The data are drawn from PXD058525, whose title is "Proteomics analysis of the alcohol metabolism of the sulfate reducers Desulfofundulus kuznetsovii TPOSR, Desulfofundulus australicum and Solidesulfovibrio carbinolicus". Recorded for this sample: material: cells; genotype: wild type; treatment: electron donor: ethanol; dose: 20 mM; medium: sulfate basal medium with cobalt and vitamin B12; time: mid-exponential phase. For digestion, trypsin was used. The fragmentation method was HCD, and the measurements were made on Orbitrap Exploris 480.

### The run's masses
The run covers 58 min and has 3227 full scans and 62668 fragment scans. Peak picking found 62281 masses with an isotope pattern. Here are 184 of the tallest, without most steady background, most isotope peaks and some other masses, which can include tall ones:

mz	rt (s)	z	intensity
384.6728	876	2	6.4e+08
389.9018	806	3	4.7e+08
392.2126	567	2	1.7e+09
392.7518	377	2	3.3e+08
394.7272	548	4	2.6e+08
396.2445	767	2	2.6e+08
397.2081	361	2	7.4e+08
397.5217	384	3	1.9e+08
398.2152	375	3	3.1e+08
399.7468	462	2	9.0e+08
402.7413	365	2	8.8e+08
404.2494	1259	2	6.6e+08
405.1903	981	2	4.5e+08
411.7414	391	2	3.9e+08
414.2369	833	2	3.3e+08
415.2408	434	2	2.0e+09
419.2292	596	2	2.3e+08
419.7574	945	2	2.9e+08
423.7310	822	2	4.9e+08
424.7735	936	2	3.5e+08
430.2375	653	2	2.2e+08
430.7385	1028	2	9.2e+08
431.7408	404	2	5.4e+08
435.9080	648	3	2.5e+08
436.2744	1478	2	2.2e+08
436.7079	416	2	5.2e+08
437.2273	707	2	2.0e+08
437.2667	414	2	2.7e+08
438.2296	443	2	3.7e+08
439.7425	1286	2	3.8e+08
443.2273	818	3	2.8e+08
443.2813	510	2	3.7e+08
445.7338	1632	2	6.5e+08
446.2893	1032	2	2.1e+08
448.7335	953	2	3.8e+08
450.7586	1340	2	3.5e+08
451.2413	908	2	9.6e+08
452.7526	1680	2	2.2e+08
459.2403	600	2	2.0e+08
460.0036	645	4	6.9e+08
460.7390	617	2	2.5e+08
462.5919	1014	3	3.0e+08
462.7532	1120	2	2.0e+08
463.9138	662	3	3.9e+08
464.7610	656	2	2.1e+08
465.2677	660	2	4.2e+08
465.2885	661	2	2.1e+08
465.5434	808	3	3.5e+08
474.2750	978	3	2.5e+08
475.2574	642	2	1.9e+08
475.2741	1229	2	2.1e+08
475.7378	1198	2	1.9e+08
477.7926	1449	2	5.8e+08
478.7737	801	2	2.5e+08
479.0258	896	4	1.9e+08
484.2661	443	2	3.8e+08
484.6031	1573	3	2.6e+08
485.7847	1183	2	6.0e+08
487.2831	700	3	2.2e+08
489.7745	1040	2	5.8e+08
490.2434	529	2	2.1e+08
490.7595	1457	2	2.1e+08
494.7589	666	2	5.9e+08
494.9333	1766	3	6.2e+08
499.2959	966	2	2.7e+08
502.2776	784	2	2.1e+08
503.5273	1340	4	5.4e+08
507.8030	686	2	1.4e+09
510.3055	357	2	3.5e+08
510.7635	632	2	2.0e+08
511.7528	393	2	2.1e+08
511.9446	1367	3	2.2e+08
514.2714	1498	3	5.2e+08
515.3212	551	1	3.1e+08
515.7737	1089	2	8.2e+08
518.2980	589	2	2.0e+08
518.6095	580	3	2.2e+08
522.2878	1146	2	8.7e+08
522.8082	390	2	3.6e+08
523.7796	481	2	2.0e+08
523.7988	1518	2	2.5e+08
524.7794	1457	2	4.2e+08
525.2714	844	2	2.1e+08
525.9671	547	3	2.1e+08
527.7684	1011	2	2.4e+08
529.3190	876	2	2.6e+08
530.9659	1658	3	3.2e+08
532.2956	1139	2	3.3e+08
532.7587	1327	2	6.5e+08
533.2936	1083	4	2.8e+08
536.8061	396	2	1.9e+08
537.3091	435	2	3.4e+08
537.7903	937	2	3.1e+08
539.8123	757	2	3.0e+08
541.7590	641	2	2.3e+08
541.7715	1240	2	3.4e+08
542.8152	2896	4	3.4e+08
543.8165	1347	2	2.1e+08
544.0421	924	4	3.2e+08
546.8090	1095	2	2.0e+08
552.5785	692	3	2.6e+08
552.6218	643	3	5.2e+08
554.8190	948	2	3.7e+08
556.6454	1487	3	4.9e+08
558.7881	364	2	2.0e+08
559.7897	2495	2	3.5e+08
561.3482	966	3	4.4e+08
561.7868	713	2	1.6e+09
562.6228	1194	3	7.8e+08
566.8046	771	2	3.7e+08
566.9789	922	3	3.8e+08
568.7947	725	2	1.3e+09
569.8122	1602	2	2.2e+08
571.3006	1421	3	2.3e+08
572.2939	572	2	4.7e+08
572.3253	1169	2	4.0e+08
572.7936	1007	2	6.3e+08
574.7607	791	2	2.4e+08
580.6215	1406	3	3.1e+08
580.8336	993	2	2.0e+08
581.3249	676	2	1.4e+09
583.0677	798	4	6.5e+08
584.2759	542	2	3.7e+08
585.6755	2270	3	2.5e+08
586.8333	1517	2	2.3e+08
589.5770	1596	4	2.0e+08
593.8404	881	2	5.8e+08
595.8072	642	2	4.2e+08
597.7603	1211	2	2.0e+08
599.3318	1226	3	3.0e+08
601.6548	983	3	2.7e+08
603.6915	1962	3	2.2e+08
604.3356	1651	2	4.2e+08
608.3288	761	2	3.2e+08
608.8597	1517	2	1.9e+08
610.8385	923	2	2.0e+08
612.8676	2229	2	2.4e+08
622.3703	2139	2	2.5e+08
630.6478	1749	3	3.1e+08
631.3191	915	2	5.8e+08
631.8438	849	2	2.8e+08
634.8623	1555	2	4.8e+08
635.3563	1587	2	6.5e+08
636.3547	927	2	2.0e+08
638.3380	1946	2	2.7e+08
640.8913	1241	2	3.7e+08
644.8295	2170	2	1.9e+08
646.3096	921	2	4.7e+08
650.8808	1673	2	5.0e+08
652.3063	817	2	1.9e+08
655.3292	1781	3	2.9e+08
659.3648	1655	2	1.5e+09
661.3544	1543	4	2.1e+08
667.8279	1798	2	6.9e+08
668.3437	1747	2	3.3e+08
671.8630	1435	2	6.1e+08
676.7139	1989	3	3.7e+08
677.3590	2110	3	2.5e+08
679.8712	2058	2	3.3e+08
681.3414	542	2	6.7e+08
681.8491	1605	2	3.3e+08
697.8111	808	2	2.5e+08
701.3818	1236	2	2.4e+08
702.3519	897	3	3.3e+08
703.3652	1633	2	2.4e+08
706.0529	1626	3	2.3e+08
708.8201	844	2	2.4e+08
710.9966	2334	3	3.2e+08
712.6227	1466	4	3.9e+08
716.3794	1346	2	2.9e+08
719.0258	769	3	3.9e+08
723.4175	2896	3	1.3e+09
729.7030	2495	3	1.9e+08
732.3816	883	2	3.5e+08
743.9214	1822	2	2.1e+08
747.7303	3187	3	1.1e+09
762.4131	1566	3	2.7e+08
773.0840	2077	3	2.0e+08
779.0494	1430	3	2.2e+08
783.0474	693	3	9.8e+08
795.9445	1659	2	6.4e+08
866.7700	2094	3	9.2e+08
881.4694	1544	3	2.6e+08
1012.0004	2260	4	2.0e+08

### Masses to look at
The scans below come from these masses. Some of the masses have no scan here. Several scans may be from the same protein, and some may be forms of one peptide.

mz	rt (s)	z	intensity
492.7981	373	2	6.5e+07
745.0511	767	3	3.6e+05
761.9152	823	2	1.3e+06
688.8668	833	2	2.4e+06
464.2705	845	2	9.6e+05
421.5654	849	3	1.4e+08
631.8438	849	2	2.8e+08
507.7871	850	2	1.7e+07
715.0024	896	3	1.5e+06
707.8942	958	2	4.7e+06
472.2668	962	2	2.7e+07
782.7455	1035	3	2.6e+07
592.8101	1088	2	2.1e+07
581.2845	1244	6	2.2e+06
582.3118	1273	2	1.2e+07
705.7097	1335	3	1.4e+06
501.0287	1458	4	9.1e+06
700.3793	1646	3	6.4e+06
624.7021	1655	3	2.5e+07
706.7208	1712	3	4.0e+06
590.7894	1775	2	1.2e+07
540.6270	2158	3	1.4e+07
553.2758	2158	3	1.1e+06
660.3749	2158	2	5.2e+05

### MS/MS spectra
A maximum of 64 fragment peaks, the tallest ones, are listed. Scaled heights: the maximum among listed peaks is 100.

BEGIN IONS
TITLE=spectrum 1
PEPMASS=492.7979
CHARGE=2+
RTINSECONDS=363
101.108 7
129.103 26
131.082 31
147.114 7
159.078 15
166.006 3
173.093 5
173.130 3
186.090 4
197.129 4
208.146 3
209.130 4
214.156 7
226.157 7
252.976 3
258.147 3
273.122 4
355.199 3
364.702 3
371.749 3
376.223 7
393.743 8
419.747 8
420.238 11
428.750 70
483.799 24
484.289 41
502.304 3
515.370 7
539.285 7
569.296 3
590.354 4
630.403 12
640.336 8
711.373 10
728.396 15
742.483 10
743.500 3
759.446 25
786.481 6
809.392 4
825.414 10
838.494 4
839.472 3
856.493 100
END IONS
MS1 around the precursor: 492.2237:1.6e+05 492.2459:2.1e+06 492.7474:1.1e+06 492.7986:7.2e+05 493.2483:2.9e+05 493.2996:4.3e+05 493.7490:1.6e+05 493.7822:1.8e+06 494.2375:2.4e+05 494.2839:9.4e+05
Leading candidate: KPEDVIRK, 99%
Protein: Large ribosomal subunit protein uL13 (rplM, A0A4P6HM15, Solidesulfovibrio carbinolicus)
Fragment matches:
a1 101.108
y1-18 129.103
y1 147.114
b2-18 208.146
b2-17 209.130
b2 226.157
b3 355.199
b7(2+) 419.747
y7-17(2+) 420.238
y7(2+) 428.750
precursor-18(2+) 483.799
precursor-17(2+) 484.289
y4 515.370
b5 569.296
y5 630.403
y6 759.446
b7 838.494
y7-17 839.472
y7 856.493
Probably mixed in: SANATYTQK (2+), giving b2 159.078, b3 273.122, y3 376.223, y4 539.285, y5 640.336, y6 711.373, y7 825.414

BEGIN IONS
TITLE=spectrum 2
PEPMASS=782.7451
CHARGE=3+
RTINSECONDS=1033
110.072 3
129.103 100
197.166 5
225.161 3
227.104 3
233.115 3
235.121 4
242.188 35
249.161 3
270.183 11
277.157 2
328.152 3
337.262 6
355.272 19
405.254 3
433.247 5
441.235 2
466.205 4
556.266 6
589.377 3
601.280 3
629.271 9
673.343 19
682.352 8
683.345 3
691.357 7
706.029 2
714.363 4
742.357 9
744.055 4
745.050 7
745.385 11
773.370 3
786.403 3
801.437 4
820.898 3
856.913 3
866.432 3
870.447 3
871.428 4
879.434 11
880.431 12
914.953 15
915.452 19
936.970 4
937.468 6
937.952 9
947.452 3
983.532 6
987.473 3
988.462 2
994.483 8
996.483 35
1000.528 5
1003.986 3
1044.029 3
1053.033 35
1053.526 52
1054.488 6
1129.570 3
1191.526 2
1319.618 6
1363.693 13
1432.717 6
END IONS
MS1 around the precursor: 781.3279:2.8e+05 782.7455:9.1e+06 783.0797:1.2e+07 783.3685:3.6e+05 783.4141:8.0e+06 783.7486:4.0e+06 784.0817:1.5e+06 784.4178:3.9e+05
Leading candidate: LKIYAGEAHPHEAQKPETLDV, 99%
Protein: Large ribosomal subunit protein uL13 (rplM, A0A4P6HM15, Solidesulfovibrio carbinolicus)
Fragment matches:
imm. H 110.072
b2-17 225.161
internal-PE 227.104
y2 233.115
internal-HP 235.121
b2 242.188
internal-IY-28 249.161
internal-IY 277.157
internal-PET 328.152
b3-18 337.262
b3 355.272
internal-KIY 405.254
internal-PETL 441.235
internal-HEAQ 466.205
internal-PETLD 556.266
b5 589.377
y6 673.343
y12(2+) 682.352
internal-PHEAQK 691.357
y13-17(2+) 742.357
y20(3+) 745.050
y20(3+) isotope 745.385
y14(2+) 786.403
y7 801.437
y16(2+) 879.434
y17(2+) 914.953
y17(2+) isotope 915.452
b9 983.532
y18-18(2+) 987.473
y18(2+) 996.483
y9 1000.528
y19-18(2+) 1044.029
y19(2+) 1053.033
y19(2+) isotope 1053.526
y10 1129.570
y12 1363.693

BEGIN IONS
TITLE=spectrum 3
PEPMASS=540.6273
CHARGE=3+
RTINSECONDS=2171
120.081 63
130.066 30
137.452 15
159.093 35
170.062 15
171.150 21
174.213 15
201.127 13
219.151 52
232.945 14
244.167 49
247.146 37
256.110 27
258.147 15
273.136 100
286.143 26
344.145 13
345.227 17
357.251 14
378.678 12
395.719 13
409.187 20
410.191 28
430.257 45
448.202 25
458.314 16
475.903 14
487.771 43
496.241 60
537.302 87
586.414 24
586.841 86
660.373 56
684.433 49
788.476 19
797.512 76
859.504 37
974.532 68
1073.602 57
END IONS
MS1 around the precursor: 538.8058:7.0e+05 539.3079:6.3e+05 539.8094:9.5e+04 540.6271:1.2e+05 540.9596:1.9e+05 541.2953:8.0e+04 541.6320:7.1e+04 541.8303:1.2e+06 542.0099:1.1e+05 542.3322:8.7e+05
Leading candidate: NWFVVDASDKILGR, 99%
Protein: Large ribosomal subunit protein uL13 (rplM, A0A4P6HM15, Solidesulfovibrio carbinolicus)
Fragment matches:
imm. F 120.081
imm. W 159.093
internal-FV-28 219.151
internal-FV 247.146
a2 273.136
internal-VDA 286.143
y3 345.227
y8(2+) 430.257
b3 448.202
y4 458.314
y9(2+) 487.771
y10(2+) 537.302
y5 586.414
y11(2+) 586.841
y12(2+) 660.373
y7 788.476
y8 859.504
y9 974.532
y10 1073.602

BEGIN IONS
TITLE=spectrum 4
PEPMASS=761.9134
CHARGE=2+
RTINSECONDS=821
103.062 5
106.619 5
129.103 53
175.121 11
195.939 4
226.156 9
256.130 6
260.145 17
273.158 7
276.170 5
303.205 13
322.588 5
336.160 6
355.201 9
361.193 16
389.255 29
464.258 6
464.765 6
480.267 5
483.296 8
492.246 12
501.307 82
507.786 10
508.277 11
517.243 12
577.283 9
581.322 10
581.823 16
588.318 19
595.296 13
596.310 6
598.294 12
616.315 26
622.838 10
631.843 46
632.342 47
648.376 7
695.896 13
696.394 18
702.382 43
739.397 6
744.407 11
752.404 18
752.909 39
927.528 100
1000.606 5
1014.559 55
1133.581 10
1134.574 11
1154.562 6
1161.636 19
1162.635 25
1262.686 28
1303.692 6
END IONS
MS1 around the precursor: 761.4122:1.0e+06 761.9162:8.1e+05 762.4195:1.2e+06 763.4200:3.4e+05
Leading candidate: MKTFSPKPTDITR selected as M+1, 99%
Protein: Large ribosomal subunit protein uL13 (rplM, A0A4P6HM15, Solidesulfovibrio carbinolicus)
Fragment matches:
y1 175.121
internal-PK 226.156
b2 260.145
y2 276.170
internal-TFS 336.160
b3 361.193
y3 389.255
internal-KTFS 464.258
y9(2+) 507.786
b5-18 577.283
y10(2+) 581.322
y10(2+) isotope 581.823
b5 595.296
y11-18(2+) 622.838
y11(2+) 631.843
y11(2+) isotope 632.342
y12(2+) 695.896
y12(2+) isotope 696.394
y6 702.382
precursor-18(2+) 752.404
precursor-17(2+) 752.909
y8 927.528
y9 1014.559
b10 1133.581
y10 1161.636
y10 isotope 1162.635
y11 1262.686

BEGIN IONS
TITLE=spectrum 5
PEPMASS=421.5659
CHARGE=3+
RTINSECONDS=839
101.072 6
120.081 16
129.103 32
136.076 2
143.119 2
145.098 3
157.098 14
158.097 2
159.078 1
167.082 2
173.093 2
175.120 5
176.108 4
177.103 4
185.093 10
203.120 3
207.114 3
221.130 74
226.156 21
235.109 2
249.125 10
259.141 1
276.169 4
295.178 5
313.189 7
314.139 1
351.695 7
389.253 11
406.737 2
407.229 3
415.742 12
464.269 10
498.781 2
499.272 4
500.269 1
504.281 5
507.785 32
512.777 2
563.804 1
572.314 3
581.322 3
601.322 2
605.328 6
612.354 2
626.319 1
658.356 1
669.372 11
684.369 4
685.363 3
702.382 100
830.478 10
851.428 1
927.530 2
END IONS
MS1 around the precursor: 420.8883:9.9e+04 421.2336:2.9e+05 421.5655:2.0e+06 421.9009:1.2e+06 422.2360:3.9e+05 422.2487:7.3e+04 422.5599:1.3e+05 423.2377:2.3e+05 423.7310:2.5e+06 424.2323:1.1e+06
Leading candidate: TFSPKPTDITR, 99%
Protein: Large ribosomal subunit protein uL13 (rplM, A0A4P6HM15, Solidesulfovibrio carbinolicus)
Fragment matches:
imm. F 120.081
internal-SP-28 157.098
internal-SP-18 167.082
y1 175.120
internal-SP 185.093
internal-FS-28 207.114
a2 221.130
internal-PK 226.156
internal-FS 235.109
b2 249.125
y2-17 259.141
y2 276.169
internal-SPK-18 295.178
internal-SPK 313.189
internal-PTD 314.139
y6(2+) 351.695
y3 389.253
y7-18(2+) 406.737
y7-17(2+) 407.229
y7(2+) 415.742
y8(2+) 464.269
y9-18(2+) 498.781
y9-17(2+) 499.272
y4 504.281
y9(2+) 507.785
y10-18(2+) 572.314
y10(2+) 581.322
y5 605.328
b6 658.356
y6-18 684.369
y6 702.382
y7 830.478
y8 927.530

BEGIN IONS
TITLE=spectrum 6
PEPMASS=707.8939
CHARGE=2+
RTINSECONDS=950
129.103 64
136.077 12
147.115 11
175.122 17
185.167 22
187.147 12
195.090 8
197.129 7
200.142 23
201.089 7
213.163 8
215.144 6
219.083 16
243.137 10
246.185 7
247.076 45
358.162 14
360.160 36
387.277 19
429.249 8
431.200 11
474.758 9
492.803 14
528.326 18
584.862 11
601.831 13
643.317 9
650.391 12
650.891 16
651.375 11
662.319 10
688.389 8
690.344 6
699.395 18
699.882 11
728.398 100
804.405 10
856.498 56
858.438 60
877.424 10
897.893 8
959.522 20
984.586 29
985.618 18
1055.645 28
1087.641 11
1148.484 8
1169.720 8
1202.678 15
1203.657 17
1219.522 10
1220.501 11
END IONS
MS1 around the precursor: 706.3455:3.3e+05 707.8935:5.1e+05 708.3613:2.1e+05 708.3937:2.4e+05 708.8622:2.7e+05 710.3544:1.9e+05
Leading candidate: DMLAKKPEDVIR, 99%
Protein: Large ribosomal subunit protein uL13 (rplM, A0A4P6HM15, Solidesulfovibrio carbinolicus)
Fragment matches:
y1 175.122
a2 219.083
b2 247.076
b3 360.160
y3 387.277
b4 431.200
y8(2+) 492.803
y9(2+) 528.326
y10(2+) 584.862
y11(2+) 650.391
y11(2+) isotope 650.891
precursor-17(2+) 699.395
y6 728.398
y7 856.498
y8 984.586
y9 1055.645

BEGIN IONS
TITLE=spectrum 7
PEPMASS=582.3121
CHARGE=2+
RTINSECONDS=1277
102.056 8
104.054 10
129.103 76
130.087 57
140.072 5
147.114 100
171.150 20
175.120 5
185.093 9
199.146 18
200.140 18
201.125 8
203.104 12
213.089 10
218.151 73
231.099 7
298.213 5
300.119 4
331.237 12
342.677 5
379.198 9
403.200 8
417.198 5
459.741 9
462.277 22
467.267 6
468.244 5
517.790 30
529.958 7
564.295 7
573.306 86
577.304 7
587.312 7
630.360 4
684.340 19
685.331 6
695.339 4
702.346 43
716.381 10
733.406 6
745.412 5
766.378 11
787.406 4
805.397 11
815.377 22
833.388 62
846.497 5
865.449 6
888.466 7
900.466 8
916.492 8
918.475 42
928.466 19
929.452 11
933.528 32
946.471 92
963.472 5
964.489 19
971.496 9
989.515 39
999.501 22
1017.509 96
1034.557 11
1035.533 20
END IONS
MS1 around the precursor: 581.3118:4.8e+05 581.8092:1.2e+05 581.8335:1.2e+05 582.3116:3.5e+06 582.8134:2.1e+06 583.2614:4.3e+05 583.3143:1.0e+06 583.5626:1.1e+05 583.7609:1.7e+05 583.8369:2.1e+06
Leading candidate: ETSLRDMLAK, 99%
Protein: Large ribosomal subunit protein uL13 (rplM, A0A4P6HM15, Solidesulfovibrio carbinolicus)
Fragment matches:
a1 102.056
imm. M 104.054
y1-18 129.103
y1-17 130.087
y1 147.114
y2-18 200.140
y2-17 201.125
a2 203.104
b2-18 213.089
y2 218.151
b2 231.099
b3-18 300.119
y3 331.237
b7(2+) 417.198
y4 462.277
y8(2+) 467.267
y9(2+) 517.790
precursor-18(2+) 573.306
y5 577.304
b5 587.312
b6-18 684.340
b6 702.346
y6-17 716.381
y6 733.406
a7 805.397
b7-18 815.377
b7 833.388
y7 846.497
y8-17 916.492
a8 918.475
b8-18 928.466
b8-17 929.452
y8 933.528
b8 946.471
a9 989.515
b9-18 999.501
b9 1017.509
Probably mixed in: VVVVAGYGDVGK (2+), giving b2 199.146, b3 298.213, y7 695.339, y8 766.378, y9 865.449

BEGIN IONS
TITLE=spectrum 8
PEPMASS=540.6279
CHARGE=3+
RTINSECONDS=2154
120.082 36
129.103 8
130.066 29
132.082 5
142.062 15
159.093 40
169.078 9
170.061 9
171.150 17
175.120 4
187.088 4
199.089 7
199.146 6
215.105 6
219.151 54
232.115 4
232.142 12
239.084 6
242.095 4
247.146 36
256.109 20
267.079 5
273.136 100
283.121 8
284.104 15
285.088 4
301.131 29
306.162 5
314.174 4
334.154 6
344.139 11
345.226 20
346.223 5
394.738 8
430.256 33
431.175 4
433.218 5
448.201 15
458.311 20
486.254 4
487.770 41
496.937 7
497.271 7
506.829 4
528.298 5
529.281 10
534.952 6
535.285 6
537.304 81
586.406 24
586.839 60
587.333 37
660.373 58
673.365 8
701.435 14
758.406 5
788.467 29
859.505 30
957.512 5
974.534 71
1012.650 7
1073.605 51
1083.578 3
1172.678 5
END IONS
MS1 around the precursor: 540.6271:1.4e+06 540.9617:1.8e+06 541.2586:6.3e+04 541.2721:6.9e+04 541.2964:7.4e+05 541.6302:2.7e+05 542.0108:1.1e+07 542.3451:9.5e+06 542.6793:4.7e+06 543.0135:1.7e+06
The same precursor as scan 3 and at about the same time. The peaks in common include that scan's y8, y8(2+), y9, y9(2+), y10, y10(2+), y11(2+) and y12(2+).
Leading candidate: NWFVVDASDKILGR, 99%
Protein: Large ribosomal subunit protein uL13 (rplM, A0A4P6HM15, Solidesulfovibrio carbinolicus)
Fragment matches:
imm. F 120.082
imm. W 159.093
internal-VV-28 171.150
y1 175.120
internal-VV 199.146
internal-VD 215.105
internal-FV-28 219.151
y2 232.142
internal-FV 247.146
a2 273.136
b2-18 283.121
b2-17 284.104
b2 301.131
internal-WF-28 306.162
internal-VVD 314.174
internal-WF 334.154
y3 345.226
y7(2+) 394.738
y8(2+) 430.256
b3-17 431.175
b3 448.201
y4 458.311
y9(2+) 487.770
y10-18(2+) 528.298
precursor-17(3+) 534.952
precursor-17(3+) isotope 535.285
y10(2+) 537.304
y5 586.406
y11(2+) 586.839
y12(2+) 660.373
y6 701.435
y7 788.467
y8 859.505
y9-17 957.512
y9 974.534
y10 1073.605
y11 1172.678

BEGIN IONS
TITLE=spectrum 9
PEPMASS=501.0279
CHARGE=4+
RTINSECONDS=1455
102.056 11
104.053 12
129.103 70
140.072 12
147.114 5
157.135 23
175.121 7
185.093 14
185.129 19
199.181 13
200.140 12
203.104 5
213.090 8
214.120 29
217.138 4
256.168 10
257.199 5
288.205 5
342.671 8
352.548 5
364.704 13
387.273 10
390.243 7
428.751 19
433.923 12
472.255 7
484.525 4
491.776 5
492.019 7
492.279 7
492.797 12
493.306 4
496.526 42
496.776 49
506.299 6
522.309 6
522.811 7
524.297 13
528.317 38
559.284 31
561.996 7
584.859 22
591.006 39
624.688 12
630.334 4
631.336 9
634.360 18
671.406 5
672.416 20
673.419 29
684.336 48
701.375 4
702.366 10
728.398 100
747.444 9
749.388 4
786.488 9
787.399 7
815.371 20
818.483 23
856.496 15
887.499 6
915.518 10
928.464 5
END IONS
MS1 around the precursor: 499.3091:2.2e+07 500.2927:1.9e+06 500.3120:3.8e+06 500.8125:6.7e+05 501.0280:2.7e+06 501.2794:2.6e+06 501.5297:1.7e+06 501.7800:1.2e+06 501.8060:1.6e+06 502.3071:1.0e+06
Relative to scan 6, the neutral mass is about 586.31 Da heavier. Shared peaks include that scan's y1, y3, y6, y7, y8(2+), y9(2+) and y10(2+).
Leading candidate: ETSLRDMLAKKPEDVIR, 99%
Protein: Large ribosomal subunit protein uL13 (rplM, A0A4P6HM15, Solidesulfovibrio carbinolicus)
Fragment matches:
a1 102.056
imm. M 104.053
y1 175.121
internal-AK 200.140
a2 203.104
b2-18 213.090
internal-KK 257.199
y2 288.205
b6-18(2+) 342.671
y9(3+) 352.548
y6(2+) 364.704
y3 387.273
y10(3+) 390.243
y7(2+) 428.751
y11(3+) 433.923
internal-SLRD 472.255
y8(2+) 492.797
precursor-18(4+) 496.526
precursor-17(4+) 496.776
y13(3+) 524.297
y9(2+) 528.317
y14(3+) 561.996
y10(2+) 584.859
y15(3+) 591.006
y16(3+) 624.688
b6-18 684.336
y6 728.398
b7-18 815.371
y7 856.496
b8-18 928.464
Probably mixed in: ALALGAPYVK (2+), giving y1 147.114, b2 185.129, b3 256.168, y4 506.299, y6 634.360, y7 747.444, y8 818.483

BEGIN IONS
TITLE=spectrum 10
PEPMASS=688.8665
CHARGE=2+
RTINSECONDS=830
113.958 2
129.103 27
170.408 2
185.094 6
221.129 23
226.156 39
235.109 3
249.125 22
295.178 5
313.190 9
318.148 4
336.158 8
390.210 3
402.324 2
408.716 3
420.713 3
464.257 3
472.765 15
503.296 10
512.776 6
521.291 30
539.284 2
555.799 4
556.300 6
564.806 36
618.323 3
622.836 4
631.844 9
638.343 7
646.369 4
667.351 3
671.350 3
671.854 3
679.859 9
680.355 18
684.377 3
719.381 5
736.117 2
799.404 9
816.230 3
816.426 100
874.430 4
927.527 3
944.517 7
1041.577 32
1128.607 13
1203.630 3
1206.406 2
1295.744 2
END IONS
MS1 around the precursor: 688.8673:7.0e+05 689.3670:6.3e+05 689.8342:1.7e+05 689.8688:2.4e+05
Against scan 5, this peptide measures about 114.04 Da heavier. Shared peaks include scan 5's b2. Shifted by that mass, divided by the ion's charge: that scan's y2 to 390.210 (y3 here), y3 to 503.296 (y4 here), y4 to 618.323 (y5 here), y6 to 816.426 (y7 here), y6(2+) to 408.716 (y7(2+) here).
Leading candidate: TFSPKPTDITRN, 99%
Protein: Large ribosomal subunit protein uL13 (rplM, A0A4P6HM15, Solidesulfovibrio carbinolicus)
Fragment matches:
internal-SP 185.094
a2 221.129
internal-PK 226.156
internal-FS 235.109
b2 249.125
internal-SPK-18 295.178
internal-SPK 313.190
b3-18 318.148
b3 336.158
y3 390.210
y7(2+) 408.716
y8(2+) 472.765
y4 503.296
y9-17(2+) 512.776
y9(2+) 521.291
internal-PKPTD 539.284
y10-18(2+) 555.799
y10-17(2+) 556.300
y10(2+) 564.806
y5 618.323
b11(2+) 622.836
y11(2+) 638.343
precursor-18(2+) 679.859
precursor-17(2+) 680.355
y7-17 799.404
y7 816.426
b8 874.430
y8 944.517
y9 1041.577
y10 1128.607

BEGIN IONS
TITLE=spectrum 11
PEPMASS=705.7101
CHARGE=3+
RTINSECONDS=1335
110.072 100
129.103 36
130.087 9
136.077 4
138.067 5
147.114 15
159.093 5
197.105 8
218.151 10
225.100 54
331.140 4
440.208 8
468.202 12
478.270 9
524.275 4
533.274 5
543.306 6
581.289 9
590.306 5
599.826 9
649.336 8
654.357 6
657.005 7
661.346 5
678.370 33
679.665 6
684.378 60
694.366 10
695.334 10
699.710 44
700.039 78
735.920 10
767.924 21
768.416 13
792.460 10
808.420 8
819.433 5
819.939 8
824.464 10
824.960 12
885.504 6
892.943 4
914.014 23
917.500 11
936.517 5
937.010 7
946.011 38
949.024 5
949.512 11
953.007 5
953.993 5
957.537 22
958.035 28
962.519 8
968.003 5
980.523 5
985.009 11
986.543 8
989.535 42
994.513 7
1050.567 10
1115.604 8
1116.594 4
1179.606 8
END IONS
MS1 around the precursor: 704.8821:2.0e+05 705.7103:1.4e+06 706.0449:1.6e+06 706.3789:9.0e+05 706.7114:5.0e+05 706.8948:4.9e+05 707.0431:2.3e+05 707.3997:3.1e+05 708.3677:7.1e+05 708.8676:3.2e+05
Compared with scan 7, this peptide measures about 951.50 Da heavier. The peaks in common include that scan's y1 and y2. Moved by the same mass, divided by the ion's charge: that scan's b7(2+) to 892.943 (b16(2+) here).
Leading candidate: HSGWIGGLKETSLRDM[Oxidation]LAK, 99%
Protein: Large ribosomal subunit protein uL13 (rplM, A0A4P6HM15, Solidesulfovibrio carbinolicus)
Fragment matches:
imm. H 110.072
y1-18 129.103
y1-17 130.087
y1 147.114
imm. W 159.093
a2 197.105
y2 218.151
b2 225.100
internal-SGW 331.140
a4 440.208
b4 468.202
y4 478.270
b10-18(2+) 524.275
b10(2+) 533.274
b5 581.289
y10(2+) 590.306
y11(2+) 654.357
precursor-64(3+) 684.378
b7 695.334
precursor-18(3+) 699.710
precursor-17(3+) 700.039
y14-64(2+) 735.920
y14(2+) 767.924
y15-64(2+) 792.460
b8 808.420
b15(2+) 819.433
b15(2+) isotope 819.939
y15(2+) 824.464
y15(2+) isotope 824.960
y16-64(2+) 885.504
b16(2+) 892.943
y17-64(2+) 914.014
y16(2+) 917.500
b9 936.517
y17-18(2+) 937.010
y17(2+) 946.011
y8 949.512
y18-64(2+) 957.537
y18-64(2+) isotope 958.035
y18-18(2+) 980.523
b18(2+) 985.009
y18(2+) 989.535
y9 1050.567
y10 1179.606

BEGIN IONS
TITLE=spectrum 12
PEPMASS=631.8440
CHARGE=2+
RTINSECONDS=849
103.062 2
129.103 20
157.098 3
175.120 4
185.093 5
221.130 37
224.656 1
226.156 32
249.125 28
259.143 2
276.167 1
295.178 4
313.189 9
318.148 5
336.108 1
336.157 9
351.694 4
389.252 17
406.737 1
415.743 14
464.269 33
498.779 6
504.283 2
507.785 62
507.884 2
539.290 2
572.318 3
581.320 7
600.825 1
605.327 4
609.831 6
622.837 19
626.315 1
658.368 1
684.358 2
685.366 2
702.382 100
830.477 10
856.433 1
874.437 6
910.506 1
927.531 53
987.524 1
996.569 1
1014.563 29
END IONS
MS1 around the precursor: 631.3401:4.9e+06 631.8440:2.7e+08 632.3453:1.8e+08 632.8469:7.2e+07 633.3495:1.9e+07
Same neutral mass as scan 5, in a different charge state and at about the same time. Shared peaks include scan 5's y6, y6(2+), y7, y7(2+), y8, y8(2+), y9(2+) and y10(2+).
Leading candidate: TFSPKPTDITR, 99%
Protein: Large ribosomal subunit protein uL13 (rplM, A0A4P6HM15, Solidesulfovibrio carbinolicus)
Fragment matches:
internal-SP-28 157.098
y1 175.120
internal-SP 185.093
a2 221.130
internal-PK 226.156
b2 249.125
y2-17 259.143
y2 276.167
internal-SPK-18 295.178
internal-SPK 313.189
b3-18 318.148
b3 336.157
y6(2+) 351.694
y3 389.252
y7-18(2+) 406.737
y7(2+) 415.743
y8(2+) 464.269
y9-18(2+) 498.779
y4 504.283
y9(2+) 507.785
y10-18(2+) 572.318
y10(2+) 581.320
y5 605.327
precursor-18(2+) 622.837
y6 702.382
y7 830.477
b8-18 856.433
b8 874.437
y8-17 910.506
y8 927.531
b9 987.524
y9 1014.563

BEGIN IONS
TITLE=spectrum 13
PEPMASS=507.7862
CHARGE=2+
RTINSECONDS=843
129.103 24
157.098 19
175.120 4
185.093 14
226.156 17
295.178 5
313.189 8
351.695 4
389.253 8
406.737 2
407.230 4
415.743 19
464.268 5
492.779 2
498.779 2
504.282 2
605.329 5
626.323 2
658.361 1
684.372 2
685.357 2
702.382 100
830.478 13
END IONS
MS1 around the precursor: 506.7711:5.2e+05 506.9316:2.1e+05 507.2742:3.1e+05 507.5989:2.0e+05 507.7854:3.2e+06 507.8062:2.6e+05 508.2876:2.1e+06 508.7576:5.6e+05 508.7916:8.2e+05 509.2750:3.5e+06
Compared with scan 12, this peptide measures about 248.12 Da lighter. Recurring here: scan 12's y3, y4, y5, y6, y6(2+), y7, y7(2+) and y8(2+). Shifted by that mass: scan 12's b8 to 626.323 (b6 here).
Leading candidate: SPKPTDITR, 99%
Protein: Large ribosomal subunit protein uL13 (rplM, A0A4P6HM15, Solidesulfovibrio carbinolicus)
Fragment matches:
a2 157.098
y1 175.120
b2 185.093
internal-PK 226.156
b3-18 295.178
b3 313.189
y6(2+) 351.695
y3 389.253
y7-18(2+) 406.737
y7-17(2+) 407.230
y7(2+) 415.743
y8(2+) 464.268
precursor-18(2+) 498.779
y4 504.282
y5 605.329
b6 626.323
y6-18 684.372
y6-17 685.357
y6 702.382
y7 830.478

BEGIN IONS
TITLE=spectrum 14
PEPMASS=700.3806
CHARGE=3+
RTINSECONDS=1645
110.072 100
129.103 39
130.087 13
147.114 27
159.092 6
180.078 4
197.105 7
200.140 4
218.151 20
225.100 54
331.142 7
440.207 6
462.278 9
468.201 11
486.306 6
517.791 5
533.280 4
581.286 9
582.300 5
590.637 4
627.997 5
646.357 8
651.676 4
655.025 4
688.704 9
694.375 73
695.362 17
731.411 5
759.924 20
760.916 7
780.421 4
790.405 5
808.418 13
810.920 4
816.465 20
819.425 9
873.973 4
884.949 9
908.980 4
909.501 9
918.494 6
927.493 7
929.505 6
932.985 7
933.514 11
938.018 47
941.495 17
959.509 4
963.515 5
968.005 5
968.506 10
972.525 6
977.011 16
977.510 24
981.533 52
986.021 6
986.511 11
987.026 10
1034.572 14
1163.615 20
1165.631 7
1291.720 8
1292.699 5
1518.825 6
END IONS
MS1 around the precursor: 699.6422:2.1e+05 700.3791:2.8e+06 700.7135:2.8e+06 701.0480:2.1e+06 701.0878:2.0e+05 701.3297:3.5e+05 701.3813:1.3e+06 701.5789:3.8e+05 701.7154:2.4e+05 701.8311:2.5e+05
Against scan 11, the neutral mass is about 15.99 Da lighter. Recurring here: that scan's b2, b4, b5, b8, b10(2+), b15(2+), y1 and y2. Moved by the same mass, divided by the ion's charge: that scan's b16(2+) to 884.949, b18(2+) to 977.011, y4 to 462.278, y9 to 1034.572, y10 to 1163.615.
Leading candidate: HSGWIGGLKETSLRDMLAK, 99%
Protein: Large ribosomal subunit protein uL13 (rplM, A0A4P6HM15, Solidesulfovibrio carbinolicus)
Fragment matches:
imm. H 110.072
y1-18 129.103
y1-17 130.087
y1 147.114
imm. W 159.092
a2 197.105
y2-18 200.140
y2 218.151
b2 225.100
internal-SGW 331.142
a4 440.207
y4 462.278
b4 468.201
y9(2+) 517.791
b10(2+) 533.280
b5 581.286
y11(2+) 646.357
precursor-18(3+) 694.375
y13(2+) 731.411
y14(2+) 759.924
a8 780.421
b8-18 790.405
b8 808.418
b15-17(2+) 810.920
y15(2+) 816.465
b15(2+) 819.425
b16(2+) 884.949
y16(2+) 909.501
b9-18 918.494
y17-17(2+) 929.505
b17-17(2+) 932.985
y17(2+) 938.018
b17(2+) 941.495
b18-18(2+) 968.005
b18-17(2+) 968.506
y18-18(2+) 972.525
b18(2+) 977.011
b18(2+) isotope 977.510
y18(2+) 981.533
y9 1034.572
y10 1163.615
y11 1291.720
y14 1518.825

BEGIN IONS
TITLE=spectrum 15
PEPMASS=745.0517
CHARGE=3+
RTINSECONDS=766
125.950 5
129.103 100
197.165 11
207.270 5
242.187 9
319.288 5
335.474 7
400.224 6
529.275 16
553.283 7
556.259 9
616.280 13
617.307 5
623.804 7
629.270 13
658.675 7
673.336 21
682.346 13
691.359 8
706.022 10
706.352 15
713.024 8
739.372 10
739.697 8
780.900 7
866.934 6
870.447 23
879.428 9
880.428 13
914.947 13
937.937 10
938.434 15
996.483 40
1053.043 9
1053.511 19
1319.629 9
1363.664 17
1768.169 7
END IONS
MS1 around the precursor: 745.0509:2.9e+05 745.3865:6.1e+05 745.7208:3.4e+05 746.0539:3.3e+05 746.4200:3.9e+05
Against scan 2, the neutral mass is about 113.08 Da lighter. Recurring here: scan 2's y6, y12(2+), y16(2+), y17(2+) and y18(2+). Moved by the same mass: that scan's b3 to 242.187 (b2 here), b9 to 870.447 (b8 here).
Leading candidate: KIYAGEAHPHEAQKPETLDV, 90%
Protein: Large ribosomal subunit protein uL13 (rplM, A0A4P6HM15, Solidesulfovibrio carbinolicus)
Fragment matches:
b2 242.187
internal-PETLD 556.259
b11(2+) 617.307
y6 673.336
y12(2+) 682.346
precursor-17(3+) 739.372
b14(2+) 780.900
b8 870.447
y16(2+) 879.428
y17(2+) 914.947
y18(2+) 996.483

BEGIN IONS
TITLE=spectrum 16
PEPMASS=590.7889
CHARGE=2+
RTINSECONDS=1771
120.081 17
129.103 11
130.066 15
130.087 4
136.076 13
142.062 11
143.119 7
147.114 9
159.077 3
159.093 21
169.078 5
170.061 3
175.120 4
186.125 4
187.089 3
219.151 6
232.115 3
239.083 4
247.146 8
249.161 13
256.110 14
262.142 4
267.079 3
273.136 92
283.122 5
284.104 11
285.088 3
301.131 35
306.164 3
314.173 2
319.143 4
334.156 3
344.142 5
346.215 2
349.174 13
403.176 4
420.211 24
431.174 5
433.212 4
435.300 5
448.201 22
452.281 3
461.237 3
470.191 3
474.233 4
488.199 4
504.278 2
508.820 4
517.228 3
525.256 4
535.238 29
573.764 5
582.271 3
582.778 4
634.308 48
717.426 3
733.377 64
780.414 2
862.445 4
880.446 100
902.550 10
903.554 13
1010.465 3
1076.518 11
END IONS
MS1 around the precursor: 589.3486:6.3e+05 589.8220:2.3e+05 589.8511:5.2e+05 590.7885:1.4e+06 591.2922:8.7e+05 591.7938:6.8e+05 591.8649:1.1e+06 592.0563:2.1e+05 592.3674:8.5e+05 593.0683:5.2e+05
Against scan 3, the neutral mass is about 439.30 Da lighter. The peaks in common include that scan's b3. Moved by the same mass: scan 3's y5 to 147.114 (y1 here), y7 to 349.174 (y3 here), y8 to 420.211 (y4 here), y9 to 535.238 (y5 here), y10 to 634.308 (y6 here).
Leading candidate: NWFVVDASDK, 99%
Protein: Large ribosomal subunit protein uL13 (rplM, A0A4P6HM15, Solidesulfovibrio carbinolicus)
Fragment matches:
imm. F 120.081
y1-18 129.103
y1-17 130.087
y1 147.114
internal-AS 159.077
imm. W 159.093
internal-FV-28 219.151
internal-FV 247.146
y2 262.142
a2 273.136
b2-18 283.122
b2-17 284.104
b2 301.131
internal-WF-28 306.164
internal-VVD 314.173
internal-WF 334.156
internal-FVV 346.215
y3 349.174
y4 420.211
b3-17 431.174
b3 448.201
y5-18 517.228
y9-17(2+) 525.256
y5 535.238
precursor-17(2+) 582.271
y6 634.308
y7 733.377
y8 880.446

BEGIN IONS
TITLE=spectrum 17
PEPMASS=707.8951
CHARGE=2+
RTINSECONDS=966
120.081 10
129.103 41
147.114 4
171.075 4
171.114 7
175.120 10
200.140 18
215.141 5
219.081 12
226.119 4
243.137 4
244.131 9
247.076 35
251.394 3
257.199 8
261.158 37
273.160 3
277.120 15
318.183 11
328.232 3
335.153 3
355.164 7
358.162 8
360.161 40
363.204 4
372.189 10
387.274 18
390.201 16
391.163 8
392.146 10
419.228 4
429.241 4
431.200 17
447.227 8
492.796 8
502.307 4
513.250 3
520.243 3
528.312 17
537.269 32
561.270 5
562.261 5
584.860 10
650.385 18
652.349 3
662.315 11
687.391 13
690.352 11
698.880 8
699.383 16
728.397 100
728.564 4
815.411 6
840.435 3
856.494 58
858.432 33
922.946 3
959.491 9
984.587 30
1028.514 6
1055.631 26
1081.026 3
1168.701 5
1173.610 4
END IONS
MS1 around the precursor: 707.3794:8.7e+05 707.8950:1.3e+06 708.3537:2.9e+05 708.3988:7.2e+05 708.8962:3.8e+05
The same precursor as scan 6 and at about the same time. The peaks in common include that scan's y3, y6, y7, y8, y8(2+), y9, y10(2+) and y11(2+).
Leading candidate: DMLAKKPEDVIR, 99%
Protein: Large ribosomal subunit protein uL13 (rplM, A0A4P6HM15, Solidesulfovibrio carbinolicus)
Fragment matches:
y1 175.120
internal-AK 200.140
a2 219.081
b2 247.076
internal-KK 257.199
b3 360.161
y3 387.274
b4 431.200
y8(2+) 492.796
y4 502.307
y9(2+) 528.312
y10(2+) 584.860
y11(2+) 650.385
b6 687.391
precursor-17(2+) 699.383
y6 728.397
y7 856.494
y8 984.587
b9 1028.514
y9 1055.631
y10 1168.701

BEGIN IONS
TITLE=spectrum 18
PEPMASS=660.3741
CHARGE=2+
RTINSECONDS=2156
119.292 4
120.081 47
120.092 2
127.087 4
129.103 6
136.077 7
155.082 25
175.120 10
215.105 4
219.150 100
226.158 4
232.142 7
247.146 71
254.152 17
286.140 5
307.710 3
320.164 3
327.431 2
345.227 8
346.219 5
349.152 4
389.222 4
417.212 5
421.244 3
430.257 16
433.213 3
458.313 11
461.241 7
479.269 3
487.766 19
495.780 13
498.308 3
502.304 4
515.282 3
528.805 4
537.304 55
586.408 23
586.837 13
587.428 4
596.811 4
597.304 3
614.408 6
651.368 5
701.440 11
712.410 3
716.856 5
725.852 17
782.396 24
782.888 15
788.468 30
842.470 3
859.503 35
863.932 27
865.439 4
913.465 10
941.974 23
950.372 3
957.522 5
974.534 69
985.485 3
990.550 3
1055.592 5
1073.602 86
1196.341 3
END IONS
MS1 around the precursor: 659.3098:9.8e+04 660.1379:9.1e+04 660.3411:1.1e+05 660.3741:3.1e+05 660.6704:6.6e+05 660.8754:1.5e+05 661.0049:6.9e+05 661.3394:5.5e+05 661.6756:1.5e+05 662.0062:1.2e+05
Relative to scan 3, the neutral mass is about 300.13 Da lighter. The two peak together, so the shorter may have broken off the longer in the ion source. Shared peaks include that scan's y7, y8, y8(2+), y9, y9(2+), y10, y10(2+) and y11(2+).
Leading candidate: FVVDASDKILGR, 99%
Protein: Large ribosomal subunit protein uL13 (rplM, A0A4P6HM15, Solidesulfovibrio carbinolicus)
Fragment matches:
imm. F 120.081
y1 175.120
internal-VD 215.105
a2 219.150
y2 232.142
b2 247.146
internal-VDA 286.140
y3 345.227
b3 346.219
y8(2+) 430.257
y4 458.313
b4 461.241
y9(2+) 487.766
y10(2+) 537.304
y5 586.408
y11(2+) 586.837
precursor-18(2+) 651.368
y6 701.440
y7 788.468
y8-17 842.470
y8 859.503
b9-18 957.522
y9 974.534
y10-18 1055.592
y10 1073.602

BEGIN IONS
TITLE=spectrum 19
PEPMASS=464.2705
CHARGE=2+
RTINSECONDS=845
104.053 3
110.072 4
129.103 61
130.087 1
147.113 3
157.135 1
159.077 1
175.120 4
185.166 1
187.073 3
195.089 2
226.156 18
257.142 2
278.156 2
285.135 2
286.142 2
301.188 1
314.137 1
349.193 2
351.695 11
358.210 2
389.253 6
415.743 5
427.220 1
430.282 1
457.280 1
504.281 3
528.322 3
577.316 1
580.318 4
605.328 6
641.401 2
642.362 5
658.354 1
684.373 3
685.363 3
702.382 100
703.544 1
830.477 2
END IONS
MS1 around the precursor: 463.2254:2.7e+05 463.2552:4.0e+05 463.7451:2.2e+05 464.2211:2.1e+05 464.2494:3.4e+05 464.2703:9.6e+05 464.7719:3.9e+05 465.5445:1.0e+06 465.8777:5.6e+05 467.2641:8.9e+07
Relative to scan 13, the neutral mass is about 87.03 Da lighter. The peaks in common include that scan's y1, y3, y4, y5, y6, y6(2+), y7 and y7(2+). Moved by the same mass: that scan's b3 to 226.156 (b2 here).
Leading candidate: PKPTDITR, 99%
Protein: Large ribosomal subunit protein uL13 (rplM, A0A4P6HM15, Solidesulfovibrio carbinolicus)
Fragment matches:
y1 175.120
b2 226.156
internal-PTD 314.137
y6(2+) 351.695
y3 389.253
y7(2+) 415.743
internal-PTDI 427.220
y4 504.281
y5 605.328
y6-18 684.373
y6 702.382
y7 830.477

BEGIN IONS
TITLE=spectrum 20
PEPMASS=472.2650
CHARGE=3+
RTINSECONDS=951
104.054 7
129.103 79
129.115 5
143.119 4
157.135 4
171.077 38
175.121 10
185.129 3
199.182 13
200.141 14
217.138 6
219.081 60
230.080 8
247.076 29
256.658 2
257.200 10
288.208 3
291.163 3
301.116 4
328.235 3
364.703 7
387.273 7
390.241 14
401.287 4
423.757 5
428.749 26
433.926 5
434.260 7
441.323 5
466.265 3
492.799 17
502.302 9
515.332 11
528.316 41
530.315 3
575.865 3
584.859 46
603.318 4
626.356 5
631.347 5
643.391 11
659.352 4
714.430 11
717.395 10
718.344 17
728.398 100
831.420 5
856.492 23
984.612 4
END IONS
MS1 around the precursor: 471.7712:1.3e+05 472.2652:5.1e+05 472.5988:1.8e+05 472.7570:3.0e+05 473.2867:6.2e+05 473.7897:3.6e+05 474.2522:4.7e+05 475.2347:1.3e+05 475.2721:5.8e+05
Same neutral mass as scan 6, in a different charge state and at about the same time. The peaks in common include that scan's b2, y1, y3, y6, y7, y8(2+), y9(2+) and y10(2+).
Leading candidate: DMLAKKPEDVIR, 99%
Protein: Large ribosomal subunit protein uL13 (rplM, A0A4P6HM15, Solidesulfovibrio carbinolicus)
Fragment matches:
imm. M 104.054
imm. R 129.115
internal-LA-28 157.135
y1 175.121
internal-LA 185.129
internal-AK 200.141
a2 219.081
b2 247.076
internal-KK 257.200
y2 288.208
internal-AKK 328.235
y6(2+) 364.703
y3 387.273
y10(3+) 390.241
y7(2+) 428.749
y11(3+) 433.926
y11(3+) isotope 434.260
internal-LAKK 441.323
precursor-18(3+) 466.265
y8(2+) 492.799
y4 502.302
y9(2+) 528.316
y10(2+) 584.859
y5 631.347
y6 728.398
y7 856.492

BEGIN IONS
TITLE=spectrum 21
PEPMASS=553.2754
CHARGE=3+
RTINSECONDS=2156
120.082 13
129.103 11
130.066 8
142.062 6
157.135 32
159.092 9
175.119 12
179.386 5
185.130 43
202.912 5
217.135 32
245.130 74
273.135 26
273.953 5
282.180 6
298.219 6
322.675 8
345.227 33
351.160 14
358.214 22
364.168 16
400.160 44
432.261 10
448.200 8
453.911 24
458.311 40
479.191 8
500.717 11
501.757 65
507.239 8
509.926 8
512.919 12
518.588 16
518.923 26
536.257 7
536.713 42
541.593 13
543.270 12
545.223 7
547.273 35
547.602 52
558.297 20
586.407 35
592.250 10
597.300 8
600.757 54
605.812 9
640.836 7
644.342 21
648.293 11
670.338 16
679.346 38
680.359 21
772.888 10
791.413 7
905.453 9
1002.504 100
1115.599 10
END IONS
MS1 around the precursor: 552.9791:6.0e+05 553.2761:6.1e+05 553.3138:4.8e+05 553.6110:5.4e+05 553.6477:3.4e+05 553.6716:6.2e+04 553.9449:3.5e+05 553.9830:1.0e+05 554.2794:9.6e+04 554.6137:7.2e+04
Against scan 8, this peptide measures about 37.94 Da heavier. The peaks in common include scan 8's b3, y1, y3, y4 and y5. Moved by the same mass, divided by the ion's charge: that scan's y11(2+) to 605.812, y12(2+) to 679.346.
Leading candidate: NWFVVDASDKILGR with a calcium ion in place of two protons (+37.947 Da) (unlocalised), 90%
Protein: Large ribosomal subunit protein uL13 (rplM, A0A4P6HM15, Solidesulfovibrio carbinolicus)
Fragment matches:
imm. F 120.082
imm. W 159.092
y1 175.119
a2 273.135
y3 345.227
b3 448.200
y4 458.311
b4 547.273
precursor-17(3+) 547.602
y5 586.407
y11-17(2+) 597.300
b10(2+) 600.757
y11(2+) 605.812
b11-18(2+) 648.293
y12-18(2+) 670.338
y12(2+) 679.346

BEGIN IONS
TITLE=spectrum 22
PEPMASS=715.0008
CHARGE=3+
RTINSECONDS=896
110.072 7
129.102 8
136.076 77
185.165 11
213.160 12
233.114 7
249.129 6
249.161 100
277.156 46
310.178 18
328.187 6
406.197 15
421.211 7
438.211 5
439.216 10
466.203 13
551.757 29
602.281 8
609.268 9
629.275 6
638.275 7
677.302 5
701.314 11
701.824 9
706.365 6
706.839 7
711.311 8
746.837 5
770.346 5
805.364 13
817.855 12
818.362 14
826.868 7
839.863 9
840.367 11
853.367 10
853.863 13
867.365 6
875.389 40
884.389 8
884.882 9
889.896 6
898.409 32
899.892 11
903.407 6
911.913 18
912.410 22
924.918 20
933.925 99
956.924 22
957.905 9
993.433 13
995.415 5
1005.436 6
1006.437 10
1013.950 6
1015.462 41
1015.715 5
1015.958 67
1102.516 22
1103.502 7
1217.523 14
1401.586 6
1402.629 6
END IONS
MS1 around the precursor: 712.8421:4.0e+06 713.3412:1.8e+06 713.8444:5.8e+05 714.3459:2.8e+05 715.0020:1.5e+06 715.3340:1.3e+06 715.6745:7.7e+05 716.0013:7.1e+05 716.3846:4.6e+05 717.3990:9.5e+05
Leading candidate: IYAGEAHPHEAQKPETLDV with a calcium ion in place of two protons (+37.947 Da); the site is not settled, 40%
Protein: Large ribosomal subunit protein uL13 (rplM, A0A4P6HM15, Solidesulfovibrio carbinolicus), if the peptide is right
Fragment matches:
imm. H 110.072
imm. Y 136.076
y2 233.114
a2 249.161
b2 277.156
y3-18 328.187
y18(3+) 677.302
y12(2+) 701.314
y14(2+) 805.364
b15-18(2+) 839.863
b15-17(2+) 840.367
y16-17(2+) 889.896
y16(2+) 898.409
y17-18(2+) 924.918
y17(2+) 933.925
y18-18(2+) 1006.437
y18(2+) 1015.462
y18(2+) isotope 1015.958

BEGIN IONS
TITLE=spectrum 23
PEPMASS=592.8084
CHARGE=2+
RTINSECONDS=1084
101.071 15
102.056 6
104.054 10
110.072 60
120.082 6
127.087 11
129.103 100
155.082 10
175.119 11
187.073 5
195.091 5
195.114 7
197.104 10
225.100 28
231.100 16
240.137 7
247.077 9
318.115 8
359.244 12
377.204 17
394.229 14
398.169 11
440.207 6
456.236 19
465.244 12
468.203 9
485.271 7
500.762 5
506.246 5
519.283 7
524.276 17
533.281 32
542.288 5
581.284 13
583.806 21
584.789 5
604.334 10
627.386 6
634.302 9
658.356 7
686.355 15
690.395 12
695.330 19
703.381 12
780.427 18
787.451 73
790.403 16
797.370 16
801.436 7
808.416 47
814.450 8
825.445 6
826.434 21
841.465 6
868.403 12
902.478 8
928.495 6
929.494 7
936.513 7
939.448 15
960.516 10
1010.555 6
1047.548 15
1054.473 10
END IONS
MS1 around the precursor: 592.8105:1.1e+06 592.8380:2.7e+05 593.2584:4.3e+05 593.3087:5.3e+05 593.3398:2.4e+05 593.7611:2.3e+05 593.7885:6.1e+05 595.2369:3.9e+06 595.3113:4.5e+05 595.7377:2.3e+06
Compared with scan 14, this peptide measures about 914.52 Da lighter. The peaks in common include scan 14's b2, b4, b5, b8 and b10(2+). Shifted by that mass, divided by the ion's charge: that scan's y11 to 377.204 (y3 here), y18(2+) to 524.276 (y10(2+) here).
Leading candidate: HSGWIGGLKET, 99%
Protein: Large ribosomal subunit protein uL13 (rplM, A0A4P6HM15, Solidesulfovibrio carbinolicus)
Fragment matches:
y1-18 102.056
imm. H 110.072
a2 197.104
b2 225.100
y2-18 231.100
y3 377.204
a4 440.207
b4 468.203
y10(2+) 524.276
b10(2+) 533.281
b5 581.284
precursor-18(2+) 583.806
y6 604.334
b7 695.330
b8-18 790.403
b8 808.416
b9 936.513
y9 960.516
y10 1047.548

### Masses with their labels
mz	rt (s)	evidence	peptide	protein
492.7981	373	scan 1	KPEDVIRK	rplM
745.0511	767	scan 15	KIYAGEAHPHEAQKPETLDV	rplM
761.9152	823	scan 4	MKTFSPKPTDITR selected as M+1	rplM
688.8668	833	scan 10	TFSPKPTDITRN	rplM
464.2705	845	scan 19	PKPTDITR	rplM
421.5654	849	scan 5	TFSPKPTDITR	rplM
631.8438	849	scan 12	TFSPKPTDITR	rplM
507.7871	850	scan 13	SPKPTDITR	rplM
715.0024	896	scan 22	IYAGEAHPHEAQKPETLDV, carrying a calcium ion in place of two protons (+37.947 Da) at an undetermined site (only a guess)	rplM, if the peptide is right
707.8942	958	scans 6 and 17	DMLAKKPEDVIR	rplM
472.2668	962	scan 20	DMLAKKPEDVIR	rplM
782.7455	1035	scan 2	LKIYAGEAHPHEAQKPETLDV	rplM
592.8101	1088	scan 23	HSGWIGGLKET	rplM
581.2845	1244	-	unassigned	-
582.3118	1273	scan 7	ETSLRDMLAK	rplM
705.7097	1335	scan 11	HSGWIGGLKETSLRDM[Oxidation]LAK	rplM
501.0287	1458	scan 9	ETSLRDMLAKKPEDVIR	rplM
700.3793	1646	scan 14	HSGWIGGLKETSLRDMLAK	rplM
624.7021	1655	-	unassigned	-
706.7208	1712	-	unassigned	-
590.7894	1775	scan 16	NWFVVDASDK	rplM
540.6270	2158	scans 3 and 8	NWFVVDASDKILGR	rplM
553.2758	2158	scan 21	NWFVVDASDKILGR with a calcium ion in place of two protons (+37.947 Da) (unlocalised)	rplM
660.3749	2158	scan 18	FVVDASDKILGR	rplM

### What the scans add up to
- Scans 1, 2, 3, 4, 5, 6, 7, 8, 9, 10, 11, 12, 13, 14, 15, 16, 17, 18, 19, 20, 21 and 23: 16 peptides of Large ribosomal subunit protein uL13 (rplM, A0A4P6HM15, Solidesulfovibrio carbinolicus). These scans cover residues 1-27, 77-103 and 122-142 of its 142 residues. Scan 22 may belong here too.